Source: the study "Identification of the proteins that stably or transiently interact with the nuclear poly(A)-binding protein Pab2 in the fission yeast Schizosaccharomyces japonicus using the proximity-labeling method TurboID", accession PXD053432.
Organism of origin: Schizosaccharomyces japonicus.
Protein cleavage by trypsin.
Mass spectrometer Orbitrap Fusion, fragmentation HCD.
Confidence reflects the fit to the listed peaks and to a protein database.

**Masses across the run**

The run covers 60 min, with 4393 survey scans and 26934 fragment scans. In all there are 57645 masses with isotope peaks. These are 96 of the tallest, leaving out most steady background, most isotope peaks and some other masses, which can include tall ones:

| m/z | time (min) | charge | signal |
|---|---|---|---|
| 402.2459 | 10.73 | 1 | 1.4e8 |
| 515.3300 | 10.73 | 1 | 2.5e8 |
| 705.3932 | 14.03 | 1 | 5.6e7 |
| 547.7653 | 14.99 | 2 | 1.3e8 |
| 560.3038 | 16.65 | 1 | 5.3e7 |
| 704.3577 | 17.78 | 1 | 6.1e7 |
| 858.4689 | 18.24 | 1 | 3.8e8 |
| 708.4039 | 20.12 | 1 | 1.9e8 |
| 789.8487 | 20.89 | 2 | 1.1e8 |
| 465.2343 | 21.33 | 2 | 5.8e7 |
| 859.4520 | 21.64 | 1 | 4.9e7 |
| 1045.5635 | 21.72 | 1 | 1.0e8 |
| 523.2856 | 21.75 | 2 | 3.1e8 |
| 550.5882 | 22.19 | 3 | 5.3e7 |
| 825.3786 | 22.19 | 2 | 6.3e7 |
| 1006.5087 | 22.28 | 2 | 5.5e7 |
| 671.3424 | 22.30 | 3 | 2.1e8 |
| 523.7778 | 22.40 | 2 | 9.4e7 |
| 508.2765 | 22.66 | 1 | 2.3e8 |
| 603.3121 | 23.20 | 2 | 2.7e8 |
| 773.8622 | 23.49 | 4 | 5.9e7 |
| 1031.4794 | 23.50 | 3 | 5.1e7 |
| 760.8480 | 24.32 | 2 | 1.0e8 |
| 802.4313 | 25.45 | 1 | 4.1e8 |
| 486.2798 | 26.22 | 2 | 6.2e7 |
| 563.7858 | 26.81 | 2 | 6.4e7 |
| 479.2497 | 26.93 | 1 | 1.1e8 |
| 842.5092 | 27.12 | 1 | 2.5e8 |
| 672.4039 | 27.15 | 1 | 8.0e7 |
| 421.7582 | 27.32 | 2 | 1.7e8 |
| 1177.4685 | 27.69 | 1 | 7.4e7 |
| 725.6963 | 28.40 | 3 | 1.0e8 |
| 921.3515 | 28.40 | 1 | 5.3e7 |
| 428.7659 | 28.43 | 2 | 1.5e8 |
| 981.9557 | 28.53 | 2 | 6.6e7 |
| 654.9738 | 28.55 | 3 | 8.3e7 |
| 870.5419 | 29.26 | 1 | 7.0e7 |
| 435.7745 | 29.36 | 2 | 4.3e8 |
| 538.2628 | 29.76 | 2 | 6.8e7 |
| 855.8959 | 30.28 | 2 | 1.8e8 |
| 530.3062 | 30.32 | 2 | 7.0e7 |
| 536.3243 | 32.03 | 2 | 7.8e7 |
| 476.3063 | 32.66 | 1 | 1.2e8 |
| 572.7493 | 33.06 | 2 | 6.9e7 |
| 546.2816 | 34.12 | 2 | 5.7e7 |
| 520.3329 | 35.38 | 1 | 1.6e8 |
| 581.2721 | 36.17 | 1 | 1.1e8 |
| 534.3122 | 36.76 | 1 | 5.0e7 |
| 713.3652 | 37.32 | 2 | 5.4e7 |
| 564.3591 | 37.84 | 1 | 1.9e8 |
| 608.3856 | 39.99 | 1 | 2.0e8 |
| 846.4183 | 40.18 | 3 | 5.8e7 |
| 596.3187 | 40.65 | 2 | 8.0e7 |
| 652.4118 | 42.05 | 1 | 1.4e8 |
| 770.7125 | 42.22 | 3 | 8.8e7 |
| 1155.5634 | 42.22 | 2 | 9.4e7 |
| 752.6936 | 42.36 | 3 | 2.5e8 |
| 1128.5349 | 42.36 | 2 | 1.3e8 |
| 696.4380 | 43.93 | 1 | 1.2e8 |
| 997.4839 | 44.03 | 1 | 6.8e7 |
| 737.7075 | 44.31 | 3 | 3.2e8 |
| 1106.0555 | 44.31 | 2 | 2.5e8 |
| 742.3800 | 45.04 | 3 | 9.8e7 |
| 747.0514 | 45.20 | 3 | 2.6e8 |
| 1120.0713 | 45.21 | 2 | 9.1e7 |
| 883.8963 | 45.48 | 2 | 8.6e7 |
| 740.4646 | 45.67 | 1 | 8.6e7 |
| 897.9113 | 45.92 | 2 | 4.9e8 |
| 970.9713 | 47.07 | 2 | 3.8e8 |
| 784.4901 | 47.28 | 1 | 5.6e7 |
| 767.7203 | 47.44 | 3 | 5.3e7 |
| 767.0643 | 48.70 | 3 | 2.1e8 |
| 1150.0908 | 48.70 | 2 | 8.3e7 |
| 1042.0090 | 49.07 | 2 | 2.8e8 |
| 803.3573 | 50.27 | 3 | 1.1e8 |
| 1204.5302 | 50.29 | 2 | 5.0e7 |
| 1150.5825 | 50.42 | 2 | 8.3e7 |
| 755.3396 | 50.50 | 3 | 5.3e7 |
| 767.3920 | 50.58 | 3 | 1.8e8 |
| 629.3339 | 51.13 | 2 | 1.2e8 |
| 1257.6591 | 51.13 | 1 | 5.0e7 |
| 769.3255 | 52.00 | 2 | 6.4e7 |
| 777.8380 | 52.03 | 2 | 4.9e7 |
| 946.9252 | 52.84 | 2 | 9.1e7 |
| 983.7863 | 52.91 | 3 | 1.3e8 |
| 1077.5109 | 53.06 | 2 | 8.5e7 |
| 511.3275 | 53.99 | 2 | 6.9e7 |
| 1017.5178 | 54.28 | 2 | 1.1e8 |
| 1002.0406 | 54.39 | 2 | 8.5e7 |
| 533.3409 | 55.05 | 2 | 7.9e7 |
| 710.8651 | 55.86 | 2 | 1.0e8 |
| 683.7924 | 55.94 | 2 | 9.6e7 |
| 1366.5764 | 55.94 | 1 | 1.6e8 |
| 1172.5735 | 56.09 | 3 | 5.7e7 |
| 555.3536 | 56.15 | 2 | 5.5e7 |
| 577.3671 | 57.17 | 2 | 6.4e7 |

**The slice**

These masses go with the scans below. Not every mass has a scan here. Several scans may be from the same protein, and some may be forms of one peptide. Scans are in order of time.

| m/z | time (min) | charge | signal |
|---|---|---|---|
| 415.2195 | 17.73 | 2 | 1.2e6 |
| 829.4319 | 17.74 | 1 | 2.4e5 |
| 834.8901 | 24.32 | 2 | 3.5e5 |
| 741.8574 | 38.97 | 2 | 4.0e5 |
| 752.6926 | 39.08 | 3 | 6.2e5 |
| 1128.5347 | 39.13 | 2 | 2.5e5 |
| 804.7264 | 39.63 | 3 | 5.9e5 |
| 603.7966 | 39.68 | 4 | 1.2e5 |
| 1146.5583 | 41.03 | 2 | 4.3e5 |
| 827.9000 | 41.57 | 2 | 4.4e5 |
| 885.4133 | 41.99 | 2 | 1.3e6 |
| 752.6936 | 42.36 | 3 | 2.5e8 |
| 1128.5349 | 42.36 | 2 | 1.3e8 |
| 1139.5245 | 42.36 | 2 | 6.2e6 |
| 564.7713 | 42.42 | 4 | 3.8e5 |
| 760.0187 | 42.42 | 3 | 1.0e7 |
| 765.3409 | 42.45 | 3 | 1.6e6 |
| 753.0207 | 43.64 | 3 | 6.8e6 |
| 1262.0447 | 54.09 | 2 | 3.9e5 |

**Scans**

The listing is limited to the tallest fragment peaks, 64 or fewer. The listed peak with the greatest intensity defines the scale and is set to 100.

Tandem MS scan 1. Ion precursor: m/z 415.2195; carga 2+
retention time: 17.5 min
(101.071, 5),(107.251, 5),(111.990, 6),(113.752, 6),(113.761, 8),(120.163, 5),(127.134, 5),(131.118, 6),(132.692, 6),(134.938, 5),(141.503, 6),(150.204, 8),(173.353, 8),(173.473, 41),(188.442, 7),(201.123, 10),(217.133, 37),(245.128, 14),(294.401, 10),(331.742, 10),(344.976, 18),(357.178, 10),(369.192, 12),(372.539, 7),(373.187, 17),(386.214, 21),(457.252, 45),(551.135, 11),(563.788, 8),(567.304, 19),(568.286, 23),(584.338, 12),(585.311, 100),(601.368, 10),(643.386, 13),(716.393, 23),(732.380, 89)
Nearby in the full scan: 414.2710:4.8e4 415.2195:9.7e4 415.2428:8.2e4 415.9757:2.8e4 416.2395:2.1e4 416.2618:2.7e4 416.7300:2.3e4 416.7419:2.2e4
Proposed peptide: PFQAPNR (confidence 0.95)
Source protein: Reticulon-like protein (rtn1, B6JZ25)
Fragment ions: immonium Q 101.07; a2 217.13; b2 245.13; y3-NH3 369.19; b3 373.19; y3 386.21; y4 457.25; y5-NH3 568.29; y5 585.31; y6 732.38

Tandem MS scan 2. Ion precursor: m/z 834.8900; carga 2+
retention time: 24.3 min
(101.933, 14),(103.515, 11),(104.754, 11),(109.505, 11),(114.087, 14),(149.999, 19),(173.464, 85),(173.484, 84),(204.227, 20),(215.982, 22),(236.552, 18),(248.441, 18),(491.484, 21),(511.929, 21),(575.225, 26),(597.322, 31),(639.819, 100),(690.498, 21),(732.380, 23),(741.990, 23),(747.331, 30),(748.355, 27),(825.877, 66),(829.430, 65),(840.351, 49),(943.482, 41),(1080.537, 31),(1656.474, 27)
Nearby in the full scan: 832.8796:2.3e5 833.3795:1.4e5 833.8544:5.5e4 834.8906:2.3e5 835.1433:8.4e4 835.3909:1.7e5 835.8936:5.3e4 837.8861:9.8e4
Proposed peptide: SSSEPTHNPFQAPNR (confidence 0.90)
Source protein: Reticulon-like protein (rtn1, B6JZ25)
Fragment ions: y11++ 639.82; y6 732.38; precursor-H2O++ 825.88; y7 829.43; b8 840.35; y8 943.48; y9 1080.54

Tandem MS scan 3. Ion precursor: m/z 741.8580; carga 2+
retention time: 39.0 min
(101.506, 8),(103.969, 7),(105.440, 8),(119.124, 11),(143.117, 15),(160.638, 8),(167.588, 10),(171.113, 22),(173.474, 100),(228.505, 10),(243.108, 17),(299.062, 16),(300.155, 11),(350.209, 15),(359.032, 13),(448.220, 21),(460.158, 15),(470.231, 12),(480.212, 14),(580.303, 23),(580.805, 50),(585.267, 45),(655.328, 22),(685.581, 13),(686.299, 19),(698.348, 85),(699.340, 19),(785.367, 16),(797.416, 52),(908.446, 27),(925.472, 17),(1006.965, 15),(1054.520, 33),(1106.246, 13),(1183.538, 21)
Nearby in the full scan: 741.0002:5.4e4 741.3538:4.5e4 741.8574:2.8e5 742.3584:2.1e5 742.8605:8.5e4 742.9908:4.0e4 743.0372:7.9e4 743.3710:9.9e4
Proposed peptide: VAEEEQVLDNLHS (confidence 0.99)
Source protein: Reticulon-like protein (rtn1, B6JZ25)
Fragment ions: a2 143.12; b2 171.11; y2 243.11; b3 300.16; y4 470.23; y5 585.27; b6 686.30; y6 698.35; b7 785.37; y7 797.42; y8-NH3 908.45; y8 925.47; y9 1054.52

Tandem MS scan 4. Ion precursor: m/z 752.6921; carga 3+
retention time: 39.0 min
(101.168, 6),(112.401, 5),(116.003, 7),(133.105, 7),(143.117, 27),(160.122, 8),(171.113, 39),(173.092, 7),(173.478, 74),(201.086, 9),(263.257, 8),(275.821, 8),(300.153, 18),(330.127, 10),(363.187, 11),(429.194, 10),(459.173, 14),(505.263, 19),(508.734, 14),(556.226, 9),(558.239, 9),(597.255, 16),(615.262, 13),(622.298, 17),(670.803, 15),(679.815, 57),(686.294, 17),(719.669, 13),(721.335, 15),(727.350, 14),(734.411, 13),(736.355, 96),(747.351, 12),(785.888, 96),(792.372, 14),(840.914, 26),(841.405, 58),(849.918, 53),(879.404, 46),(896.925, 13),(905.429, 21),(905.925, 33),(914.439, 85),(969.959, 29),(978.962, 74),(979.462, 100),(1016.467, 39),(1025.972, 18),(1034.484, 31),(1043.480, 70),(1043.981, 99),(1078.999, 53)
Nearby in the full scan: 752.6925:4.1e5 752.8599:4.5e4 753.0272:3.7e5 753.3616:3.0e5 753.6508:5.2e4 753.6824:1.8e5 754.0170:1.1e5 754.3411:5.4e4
Against scan 3, this peptide measures about 773.35 Da heavier. Shared peaks include that scan's b2, b3 and b6. Moved by the same mass: that scan's y2 to 1016.47 (y10 here).
Proposed peptide: VAEEEQVLDNLHSATDAASEK (confidence 0.99)
Source protein: Reticulon-like protein (rtn1, B6JZ25)
Fragment ions: a2 143.12; b2 171.11; y3-H2O++ 173.09; internal AE 201.09; b3 300.15; internal AEE 330.13; y3 363.19; b4 429.19; internal AEEE 459.17; y5 505.26; y10++ 508.73; b5 558.24; y12++ 622.30; y13-H2O++ 670.80; y13++ 679.82; b6 686.29; y20+++ 719.67; y7 721.34; y14-H2O++ 727.35; y14++ 736.36; y15++ 785.89; y8 792.37; y16-H2O++ 840.91; y16-NH3++ 841.41; y16++ 849.92; y9 879.40; y17-H2O++ 905.43; y17-NH3++ 905.93; y17++ 914.44; y18-H2O++ 969.96; y18++ 978.96; y18++ isotope 979.46; y10 1016.47; y19-H2O++ 1034.48; y19++ 1043.48; y19++ isotope 1043.98; y20++ 1079.00

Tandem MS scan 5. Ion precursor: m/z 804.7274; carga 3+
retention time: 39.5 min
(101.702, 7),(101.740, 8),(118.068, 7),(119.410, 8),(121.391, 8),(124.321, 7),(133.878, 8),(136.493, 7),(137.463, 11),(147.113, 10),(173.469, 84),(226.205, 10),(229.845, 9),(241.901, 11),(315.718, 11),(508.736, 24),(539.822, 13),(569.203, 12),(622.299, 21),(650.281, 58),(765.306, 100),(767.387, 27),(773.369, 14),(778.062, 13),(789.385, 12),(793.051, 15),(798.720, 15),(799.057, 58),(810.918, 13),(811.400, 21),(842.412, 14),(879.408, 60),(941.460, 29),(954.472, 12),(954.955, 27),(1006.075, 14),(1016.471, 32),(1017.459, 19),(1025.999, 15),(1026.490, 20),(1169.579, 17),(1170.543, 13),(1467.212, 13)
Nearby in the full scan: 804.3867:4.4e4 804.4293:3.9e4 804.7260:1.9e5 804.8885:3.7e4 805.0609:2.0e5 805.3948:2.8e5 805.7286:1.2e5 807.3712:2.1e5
Relative to scan 4, the neutral mass is about 156.11 Da heavier. The peaks in common include scan 4's y9, y10, y10++ and y12++. Moved by the same mass: scan 4's b6 to 842.41 (b7 here).
Proposed peptide: RVAEEEQVLDNLHSATDAASEK (confidence 0.90)
Source protein: Reticulon-like protein (rtn1, B6JZ25)
Fragment ions: y1 147.11; y10++ 508.74; y12++ 622.30; b13++ 767.39; precursor-H2O+++ 798.72; precursor-NH3+++ 799.06; b7 842.41; y9 879.41; b8 941.46; b17++ 954.47; y10 1016.47; b10 1169.58

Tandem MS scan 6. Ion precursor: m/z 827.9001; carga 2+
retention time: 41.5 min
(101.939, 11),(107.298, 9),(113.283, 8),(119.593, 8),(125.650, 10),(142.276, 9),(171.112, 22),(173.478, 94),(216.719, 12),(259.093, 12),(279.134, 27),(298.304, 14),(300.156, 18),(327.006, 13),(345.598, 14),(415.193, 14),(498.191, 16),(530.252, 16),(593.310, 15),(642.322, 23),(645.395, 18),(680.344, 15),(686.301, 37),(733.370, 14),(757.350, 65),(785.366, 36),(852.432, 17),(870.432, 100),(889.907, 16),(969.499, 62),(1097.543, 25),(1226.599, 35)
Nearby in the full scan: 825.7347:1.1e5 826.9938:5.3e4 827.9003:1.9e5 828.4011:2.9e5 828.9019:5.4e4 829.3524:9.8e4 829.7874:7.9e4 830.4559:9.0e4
Compared with scan 3, the neutral mass is about 172.08 Da heavier. Recurring here: scan 3's b2, b3, b6 and b7. Moved by the same mass: that scan's y2 to 415.19 (y4 here), y4 to 642.32 (y6 here), y5 to 757.35 (y7 here), y6 to 870.43 (y8 here), y7 to 969.50 (y9 here).
Proposed peptide: VAEEEQVLDNLHSAT (confidence 0.99)
Source protein: Reticulon-like protein (rtn1, B6JZ25)
Fragment ions: b2 171.11; internal EE 259.09; b3 300.16; y4 415.19; y6 642.32; b6 686.30; y7 757.35; b7 785.37; y8 870.43; y9 969.50; y11 1226.60

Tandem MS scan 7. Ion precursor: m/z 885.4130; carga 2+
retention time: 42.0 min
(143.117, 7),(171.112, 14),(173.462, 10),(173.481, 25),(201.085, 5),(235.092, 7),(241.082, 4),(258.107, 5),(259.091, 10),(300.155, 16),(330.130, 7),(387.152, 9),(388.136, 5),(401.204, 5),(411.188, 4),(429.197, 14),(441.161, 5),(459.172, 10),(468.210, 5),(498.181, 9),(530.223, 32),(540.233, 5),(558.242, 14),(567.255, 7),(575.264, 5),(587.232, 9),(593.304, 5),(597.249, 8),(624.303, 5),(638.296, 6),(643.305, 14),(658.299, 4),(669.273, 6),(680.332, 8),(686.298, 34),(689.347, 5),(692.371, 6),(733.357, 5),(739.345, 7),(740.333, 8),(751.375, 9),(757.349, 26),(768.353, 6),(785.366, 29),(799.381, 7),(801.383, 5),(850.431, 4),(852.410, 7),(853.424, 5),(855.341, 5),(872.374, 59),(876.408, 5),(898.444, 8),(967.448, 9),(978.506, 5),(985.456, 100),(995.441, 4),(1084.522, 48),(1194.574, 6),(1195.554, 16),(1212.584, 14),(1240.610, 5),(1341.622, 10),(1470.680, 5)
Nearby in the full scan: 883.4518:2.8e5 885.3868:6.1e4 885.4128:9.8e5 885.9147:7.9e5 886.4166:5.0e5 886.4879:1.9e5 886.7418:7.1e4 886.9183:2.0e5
Compared with scan 6, the neutral mass is about 115.03 Da heavier. The peaks in common include scan 6's b2, b3, b6 and b7. Moved by the same mass: scan 6's y4 to 530.22 (y5 here), y6 to 757.35 (y7 here), y7 to 872.37 (y8 here), y8 to 985.46 (y9 here), y9 to 1084.52 (y10 here).
Proposed peptide: VAEEEQVLDNLHSATD (confidence 0.99)
Source protein: Reticulon-like protein (rtn1, B6JZ25)
Fragment ions: a2 143.12; b2 171.11; internal AE 201.09; y2 235.09; internal EE-H2O 241.08; internal EQ 258.11; internal EE 259.09; b3 300.16; internal AEE 330.13; internal EEQ 387.15; internal EEE 388.14; a4 401.20; b4-H2O 411.19; b4 429.20; internal AEEE 459.17; y5 530.22; b5-H2O 540.23; b5 558.24; y6 643.31; a6 658.30; b6-NH3 669.27; b12-H2O++ 680.33; b6 686.30; b12++ 689.35; y7-H2O 739.35; y7 757.35; b7 785.37; y8-NH3 855.34; y8 872.37; precursor-H2O++ 876.41; b8 898.44; y9-H2O 967.45; y9 985.46; y10 1084.52; y11-H2O 1194.57; y11-NH3 1195.55; y11 1212.58; b11 1240.61; y12 1341.62; y13 1470.68

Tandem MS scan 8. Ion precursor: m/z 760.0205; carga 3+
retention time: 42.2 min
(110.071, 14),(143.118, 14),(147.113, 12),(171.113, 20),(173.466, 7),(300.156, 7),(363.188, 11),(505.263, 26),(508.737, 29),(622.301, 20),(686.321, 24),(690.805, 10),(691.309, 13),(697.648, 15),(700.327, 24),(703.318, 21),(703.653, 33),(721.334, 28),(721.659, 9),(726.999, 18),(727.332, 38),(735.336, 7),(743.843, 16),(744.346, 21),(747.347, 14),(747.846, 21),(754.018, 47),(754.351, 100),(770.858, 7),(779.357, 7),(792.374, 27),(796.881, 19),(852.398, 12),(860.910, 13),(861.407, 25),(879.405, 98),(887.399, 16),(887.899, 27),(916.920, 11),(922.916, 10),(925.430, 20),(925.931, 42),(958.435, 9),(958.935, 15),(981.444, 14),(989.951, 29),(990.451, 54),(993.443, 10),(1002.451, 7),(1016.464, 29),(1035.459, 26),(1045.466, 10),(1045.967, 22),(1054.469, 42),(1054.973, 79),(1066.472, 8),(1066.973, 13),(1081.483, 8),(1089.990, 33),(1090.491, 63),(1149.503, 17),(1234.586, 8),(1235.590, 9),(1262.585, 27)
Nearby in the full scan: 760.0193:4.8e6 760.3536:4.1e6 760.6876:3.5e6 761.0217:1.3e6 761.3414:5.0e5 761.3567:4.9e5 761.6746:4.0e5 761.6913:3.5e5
Compared with scan 4, the neutral mass is about 21.99 Da heavier. The peaks in common include scan 4's y3, y5, y7, y8, y9, y10, y10++ and y12++. Moved by the same mass, divided by the ion's charge: scan 4's y13++ to 690.81, y14++ to 747.35, y15++ to 796.88, y16++ to 860.91, y17++ to 925.43.
Proposed peptide: VAEEEQVLDNLHSATDAASEK with a sodium ion in place of a proton (+21.982 Da); the site is not settled (confidence 0.90)
Source protein: Reticulon-like protein (rtn1, B6JZ25)
Fragment ions: immonium H 110.07; a2 143.12; y1 147.11; b2 171.11; b3 300.16; y3 363.19; y5 505.26; y10++ 508.74; y12++ 622.30; y13++ 690.81; y13++ isotope 691.31; b12++ 700.33; y7-H2O 703.32; y7 721.33; y20+++ 727.00; y20+++ isotope 727.33; b13-NH3++ 735.34; b13++ 743.84; b13++ isotope 744.35; y14++ 747.35; y14++ isotope 747.85; precursor-H2O+++ 754.02; precursor-NH3+++ 754.35; b14++ 779.36; y8 792.37; y15++ 796.88; y16-NH3++ 852.40; y16++ 860.91; y16++ isotope 861.41; y9 879.41; b16++ 887.40; b16++ isotope 887.90; y17-NH3++ 916.92; b17++ 922.92; y17++ 925.43; y17++ isotope 925.93; b18++ 958.44; b18++ isotope 958.94; y18-NH3++ 981.44; y18++ 989.95; y18++ isotope 990.45; b19-NH3++ 993.44; y10 1016.46; b9 1035.46; y19-H2O++ 1045.47; y19-NH3++ 1045.97; y19++ 1054.47; y19++ isotope 1054.97; b20++ 1066.47; b20++ isotope 1066.97; y20-NH3++ 1081.48; y20++ 1089.99; y20++ isotope 1090.49; b10 1149.50; a11 1234.59; a11 isotope 1235.59; b11 1262.59

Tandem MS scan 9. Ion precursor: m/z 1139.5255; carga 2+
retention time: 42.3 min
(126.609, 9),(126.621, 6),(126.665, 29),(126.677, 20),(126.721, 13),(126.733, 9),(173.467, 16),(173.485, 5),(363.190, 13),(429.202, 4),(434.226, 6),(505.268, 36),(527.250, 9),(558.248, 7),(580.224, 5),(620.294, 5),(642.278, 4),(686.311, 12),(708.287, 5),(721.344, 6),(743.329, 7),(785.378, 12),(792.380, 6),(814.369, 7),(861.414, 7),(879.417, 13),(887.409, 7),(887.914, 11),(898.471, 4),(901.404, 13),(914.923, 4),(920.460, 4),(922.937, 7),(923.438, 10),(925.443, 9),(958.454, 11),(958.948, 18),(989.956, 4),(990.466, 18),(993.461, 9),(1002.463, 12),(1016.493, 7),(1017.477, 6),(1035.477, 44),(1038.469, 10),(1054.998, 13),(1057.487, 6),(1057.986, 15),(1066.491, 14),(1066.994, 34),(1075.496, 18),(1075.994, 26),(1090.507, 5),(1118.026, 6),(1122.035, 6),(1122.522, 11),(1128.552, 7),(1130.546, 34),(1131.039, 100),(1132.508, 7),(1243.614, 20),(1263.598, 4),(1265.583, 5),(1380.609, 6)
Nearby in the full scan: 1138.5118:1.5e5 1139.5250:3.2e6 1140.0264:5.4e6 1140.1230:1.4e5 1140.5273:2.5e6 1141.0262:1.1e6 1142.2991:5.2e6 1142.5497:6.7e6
Same neutral mass as scan 8, at another charge and at about the same time. A modification may sit on another residue here, which would move the fragments between the two sites. The peaks in common include that scan's b16++, b17++, b18++, b20++, y3, y5, y17++ and y18++.
Proposed peptide: VAEEEQVLDNLHSATDAASEK plus a sodium ion in place of a proton (+21.982 Da), site not determined (confidence 0.90)
Source protein: Reticulon-like protein (rtn1, B6JZ25)
Fragment ions: y3 363.19; b4 429.20; y4 434.23; y5 505.27; b5 558.25; y6 642.28; b6 686.31; y7 743.33; b7 785.38; y8 814.37; b16++ 887.41; b16++ isotope 887.91; b8 898.47; y9 901.40; b17++ 922.94; b17++ isotope 923.44; y17++ 925.44; b18++ 958.45; b18++ isotope 958.95; y18++ 989.96; b19-NH3++ 993.46; y10 1038.47; b20-H2O++ 1057.49; b20-NH3++ 1057.99; b20++ 1066.49; b20++ isotope 1066.99; precursor-H2O++ 1130.55; precursor-NH3++ 1131.04; y12 1265.58; y13 1380.61

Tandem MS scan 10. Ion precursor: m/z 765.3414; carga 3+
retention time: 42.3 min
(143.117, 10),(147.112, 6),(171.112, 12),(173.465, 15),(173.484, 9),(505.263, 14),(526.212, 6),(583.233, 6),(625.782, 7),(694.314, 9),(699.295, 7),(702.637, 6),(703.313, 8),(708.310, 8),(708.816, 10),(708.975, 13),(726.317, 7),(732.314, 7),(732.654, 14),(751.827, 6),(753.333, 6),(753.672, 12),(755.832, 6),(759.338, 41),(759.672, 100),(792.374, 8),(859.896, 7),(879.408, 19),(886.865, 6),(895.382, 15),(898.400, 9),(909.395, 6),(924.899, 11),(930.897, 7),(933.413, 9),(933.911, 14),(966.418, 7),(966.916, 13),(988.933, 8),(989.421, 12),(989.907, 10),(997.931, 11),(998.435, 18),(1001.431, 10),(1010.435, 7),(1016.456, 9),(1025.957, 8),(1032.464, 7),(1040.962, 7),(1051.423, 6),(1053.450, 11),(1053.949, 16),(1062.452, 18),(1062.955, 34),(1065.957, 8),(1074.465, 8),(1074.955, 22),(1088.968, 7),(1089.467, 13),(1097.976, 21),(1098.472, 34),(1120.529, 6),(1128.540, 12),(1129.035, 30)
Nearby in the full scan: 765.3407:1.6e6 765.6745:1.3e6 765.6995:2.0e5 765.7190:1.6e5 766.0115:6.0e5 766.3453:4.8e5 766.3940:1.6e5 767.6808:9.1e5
Relative to scan 4, the neutral mass is about 37.95 Da heavier. Shared peaks include scan 4's b2, y5, y8, y9 and y10. Moved by the same mass, divided by the ion's charge: that scan's y17++ to 933.41, y18++ to 997.93, y19++ to 1062.45, y20++ to 1097.98, y20+++ to 732.31.
Proposed peptide: VAEEEQVLDNLHSATDAASEK, carrying a calcium ion in place of two protons (+37.947 Da) at an undetermined site (confidence 0.90)
Source protein: Reticulon-like protein (rtn1, B6JZ25)
Fragment ions: a2 143.12; y1 147.11; b2 171.11; y5 505.26; b12-H2O++ 699.30; b12++ 708.31; b12++ isotope 708.82; y20+++ 732.31; y20+++ isotope 732.65; b13++ 751.83; precursor-H2O+++ 759.34; precursor-NH3+++ 759.67; y8 792.37; y16-H2O++ 859.90; y9 879.41; b16-NH3++ 886.87; b16++ 895.38; y17-NH3++ 924.90; b17++ 930.90; y17++ 933.41; y17++ isotope 933.91; b18++ 966.42; b18++ isotope 966.92; y18-H2O++ 988.93; y18-NH3++ 989.42; y18++ 997.93; y18++ isotope 998.44; b19-NH3++ 1001.43; y10 1016.46; b9 1051.42; y19-H2O++ 1053.45; y19-NH3++ 1053.95; y19++ 1062.45; y19++ isotope 1062.96; b20-NH3++ 1065.96; b20++ 1074.47; y20-H2O++ 1088.97; y20-NH3++ 1089.47; y20++ 1097.98; y20++ isotope 1098.47

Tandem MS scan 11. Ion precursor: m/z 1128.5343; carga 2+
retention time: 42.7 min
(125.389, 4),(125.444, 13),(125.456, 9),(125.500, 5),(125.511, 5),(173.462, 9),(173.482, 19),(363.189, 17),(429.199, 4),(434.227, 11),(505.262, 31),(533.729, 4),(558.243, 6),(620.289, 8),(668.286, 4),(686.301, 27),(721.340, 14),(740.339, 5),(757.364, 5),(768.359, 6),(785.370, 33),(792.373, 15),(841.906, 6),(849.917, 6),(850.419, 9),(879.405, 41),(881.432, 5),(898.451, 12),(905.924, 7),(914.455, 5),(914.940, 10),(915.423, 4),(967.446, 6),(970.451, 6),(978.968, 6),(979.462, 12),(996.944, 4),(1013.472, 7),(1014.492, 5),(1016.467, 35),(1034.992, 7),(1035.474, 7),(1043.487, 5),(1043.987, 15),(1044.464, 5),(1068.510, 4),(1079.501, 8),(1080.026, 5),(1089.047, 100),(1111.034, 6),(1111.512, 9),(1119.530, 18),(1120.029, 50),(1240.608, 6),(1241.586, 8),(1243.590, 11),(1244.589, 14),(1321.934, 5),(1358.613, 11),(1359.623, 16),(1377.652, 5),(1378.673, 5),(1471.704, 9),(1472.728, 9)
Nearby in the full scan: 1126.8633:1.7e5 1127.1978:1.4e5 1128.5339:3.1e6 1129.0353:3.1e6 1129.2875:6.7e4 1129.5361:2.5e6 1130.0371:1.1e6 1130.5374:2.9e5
Same neutral mass as scan 4, at another charge, but 4 min later. Shared peaks include that scan's y7, y8, y9, y10, y16++, y17++, y18++ and y19++.
Proposed peptide: VAEEEQVLDNLHSATDAASEK (confidence 0.99)
Source protein: Reticulon-like protein (rtn1, B6JZ25)
Fragment ions: y3 363.19; b4 429.20; y4 434.23; y5 505.26; b5 558.24; y6 620.29; b6-H2O 668.29; b6 686.30; y7 721.34; b14++ 768.36; b7 785.37; y8 792.37; y16++ 849.92; y16++ isotope 850.42; y9 879.41; b8-NH3 881.43; b8 898.45; y17-NH3++ 905.92; y17++ 914.46; y18-NH3++ 970.45; y18++ 978.97; y18++ isotope 979.46; b9 1013.47; y10 1016.47; y19++ 1043.49; precursor-H2O++ 1119.53; precursor-NH3++ 1120.03; b11 1240.61; y12 1243.59; y12 isotope 1244.59; y13 1358.61; y13 isotope 1359.62; b12 1377.65; y14 1471.70

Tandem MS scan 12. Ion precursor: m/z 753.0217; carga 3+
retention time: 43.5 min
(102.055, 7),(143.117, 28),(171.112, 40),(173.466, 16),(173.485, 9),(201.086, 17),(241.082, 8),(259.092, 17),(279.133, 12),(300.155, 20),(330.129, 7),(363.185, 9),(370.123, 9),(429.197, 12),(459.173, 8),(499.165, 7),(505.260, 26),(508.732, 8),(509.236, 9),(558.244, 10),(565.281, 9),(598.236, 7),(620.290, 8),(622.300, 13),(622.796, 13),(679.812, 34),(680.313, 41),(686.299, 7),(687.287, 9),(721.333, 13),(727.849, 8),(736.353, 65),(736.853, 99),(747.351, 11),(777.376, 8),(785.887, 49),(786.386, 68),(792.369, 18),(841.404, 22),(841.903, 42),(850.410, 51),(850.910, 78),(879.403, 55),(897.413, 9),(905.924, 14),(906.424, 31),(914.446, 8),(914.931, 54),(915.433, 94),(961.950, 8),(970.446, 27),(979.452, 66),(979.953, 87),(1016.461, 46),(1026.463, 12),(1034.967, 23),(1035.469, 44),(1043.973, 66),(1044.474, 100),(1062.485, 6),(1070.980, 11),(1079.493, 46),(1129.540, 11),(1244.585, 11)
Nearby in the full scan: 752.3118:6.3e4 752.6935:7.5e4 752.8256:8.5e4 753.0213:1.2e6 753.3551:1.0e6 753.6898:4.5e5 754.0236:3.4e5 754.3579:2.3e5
Against scan 4, the neutral mass is about 0.99 Da heavier. Recurring here: scan 4's y8, y9, y10, y10++, y12++, y13++, y14++ and y15++. Moved by the same mass, divided by the ion's charge: that scan's b6 to 687.29, y16++ to 850.41, y17++ to 914.93, y18++ to 979.45, y19++ to 1043.97.
Proposed peptide: VAEEEQ(deam)VLDNLHSATDAASEK (confidence 0.80); else VAEEEQVLDN(deam)LHSATDAASEK (confidence 0.10)
The fragments leave the site open.
Source protein: Reticulon-like protein (rtn1, B6JZ25)
Fragment ions under the best match: immonium E 102.06; a2 143.12; b2 171.11; internal AE 201.09; internal EE-H2O 241.08; internal EE 259.09; b3 300.16; internal AEE 330.13; y3 363.19; b4 429.20; internal AEEE 459.17; y5 505.26; y10++ 508.73; y10++ isotope 509.24; b5 558.24; y11++ 565.28; y6 620.29; y12++ 622.30; y12++ isotope 622.80; y13++ 679.81; y13++ isotope 680.31; b6 687.29; y7 721.33; y14-NH3++ 727.85; y14++ 736.35; y14++ isotope 736.85; precursor-NH3+++ 747.35; y15-NH3++ 777.38; y15++ 785.89; y15++ isotope 786.39; y8 792.37; y16-H2O++ 841.40; y16-NH3++ 841.90; y16++ 850.41; y16++ isotope 850.91; y9 879.40; y17-H2O++ 905.92; y17-NH3++ 906.42; y17++ 914.93; y17++ isotope 915.43; y18-H2O++ 970.45; y18++ 979.45; y18++ isotope 979.95; y10 1016.46; y19-H2O++ 1034.97; y19-NH3++ 1035.47; y19++ 1043.97; y19++ isotope 1044.47; y20-NH3++ 1070.98; y20++ 1079.49; y11 1129.54

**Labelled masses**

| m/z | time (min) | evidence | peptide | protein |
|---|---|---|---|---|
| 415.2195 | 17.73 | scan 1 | PFQAPNR | rtn1 |
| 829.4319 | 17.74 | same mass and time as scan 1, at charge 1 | PFQAPNR | rtn1 |
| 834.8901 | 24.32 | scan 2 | SSSEPTHNPFQAPNR | rtn1 |
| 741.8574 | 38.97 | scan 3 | VAEEEQVLDNLHS | rtn1 |
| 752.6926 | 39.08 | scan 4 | VAEEEQVLDNLHSATDAASEK | rtn1 |
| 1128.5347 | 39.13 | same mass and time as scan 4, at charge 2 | VAEEEQVLDNLHSATDAASEK | rtn1 |
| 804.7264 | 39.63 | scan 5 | RVAEEEQVLDNLHSATDAASEK | rtn1 |
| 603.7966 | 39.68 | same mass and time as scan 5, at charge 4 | RVAEEEQVLDNLHSATDAASEK | rtn1 |
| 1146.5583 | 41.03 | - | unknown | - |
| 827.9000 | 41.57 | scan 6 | VAEEEQVLDNLHSAT | rtn1 |
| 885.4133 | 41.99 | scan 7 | VAEEEQVLDNLHSATD | rtn1 |
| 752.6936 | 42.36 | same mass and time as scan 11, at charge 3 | VAEEEQVLDNLHSATDAASEK | rtn1 |
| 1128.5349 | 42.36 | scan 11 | VAEEEQVLDNLHSATDAASEK | rtn1 |
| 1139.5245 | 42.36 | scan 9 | VAEEEQVLDNLHSATDAASEK plus a sodium ion in place of a proton (+21.982 Da), site not determined | rtn1 |
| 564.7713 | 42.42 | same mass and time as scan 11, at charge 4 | VAEEEQVLDNLHSATDAASEK | rtn1 |
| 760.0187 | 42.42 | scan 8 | VAEEEQVLDNLHSATDAASEK with a sodium ion in place of a proton (+21.982 Da) (unlocalised) | rtn1 |
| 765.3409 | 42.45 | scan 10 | VAEEEQVLDNLHSATDAASEK with a calcium ion in place of two protons (+37.947 Da) (unlocalised) | rtn1 |
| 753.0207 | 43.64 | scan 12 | VAEEEQ(deam)VLDNLHSATDAASEK (site uncertain) | rtn1 |
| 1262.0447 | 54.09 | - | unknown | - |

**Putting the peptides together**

- Scans 1, 2, 3, 4, 5, 6, 7, 8, 9, 10, 11 and 12: 7 peptides of Reticulon-like protein (rtn1, B6JZ25). These scans cover residues 2-37 of its 425 residues.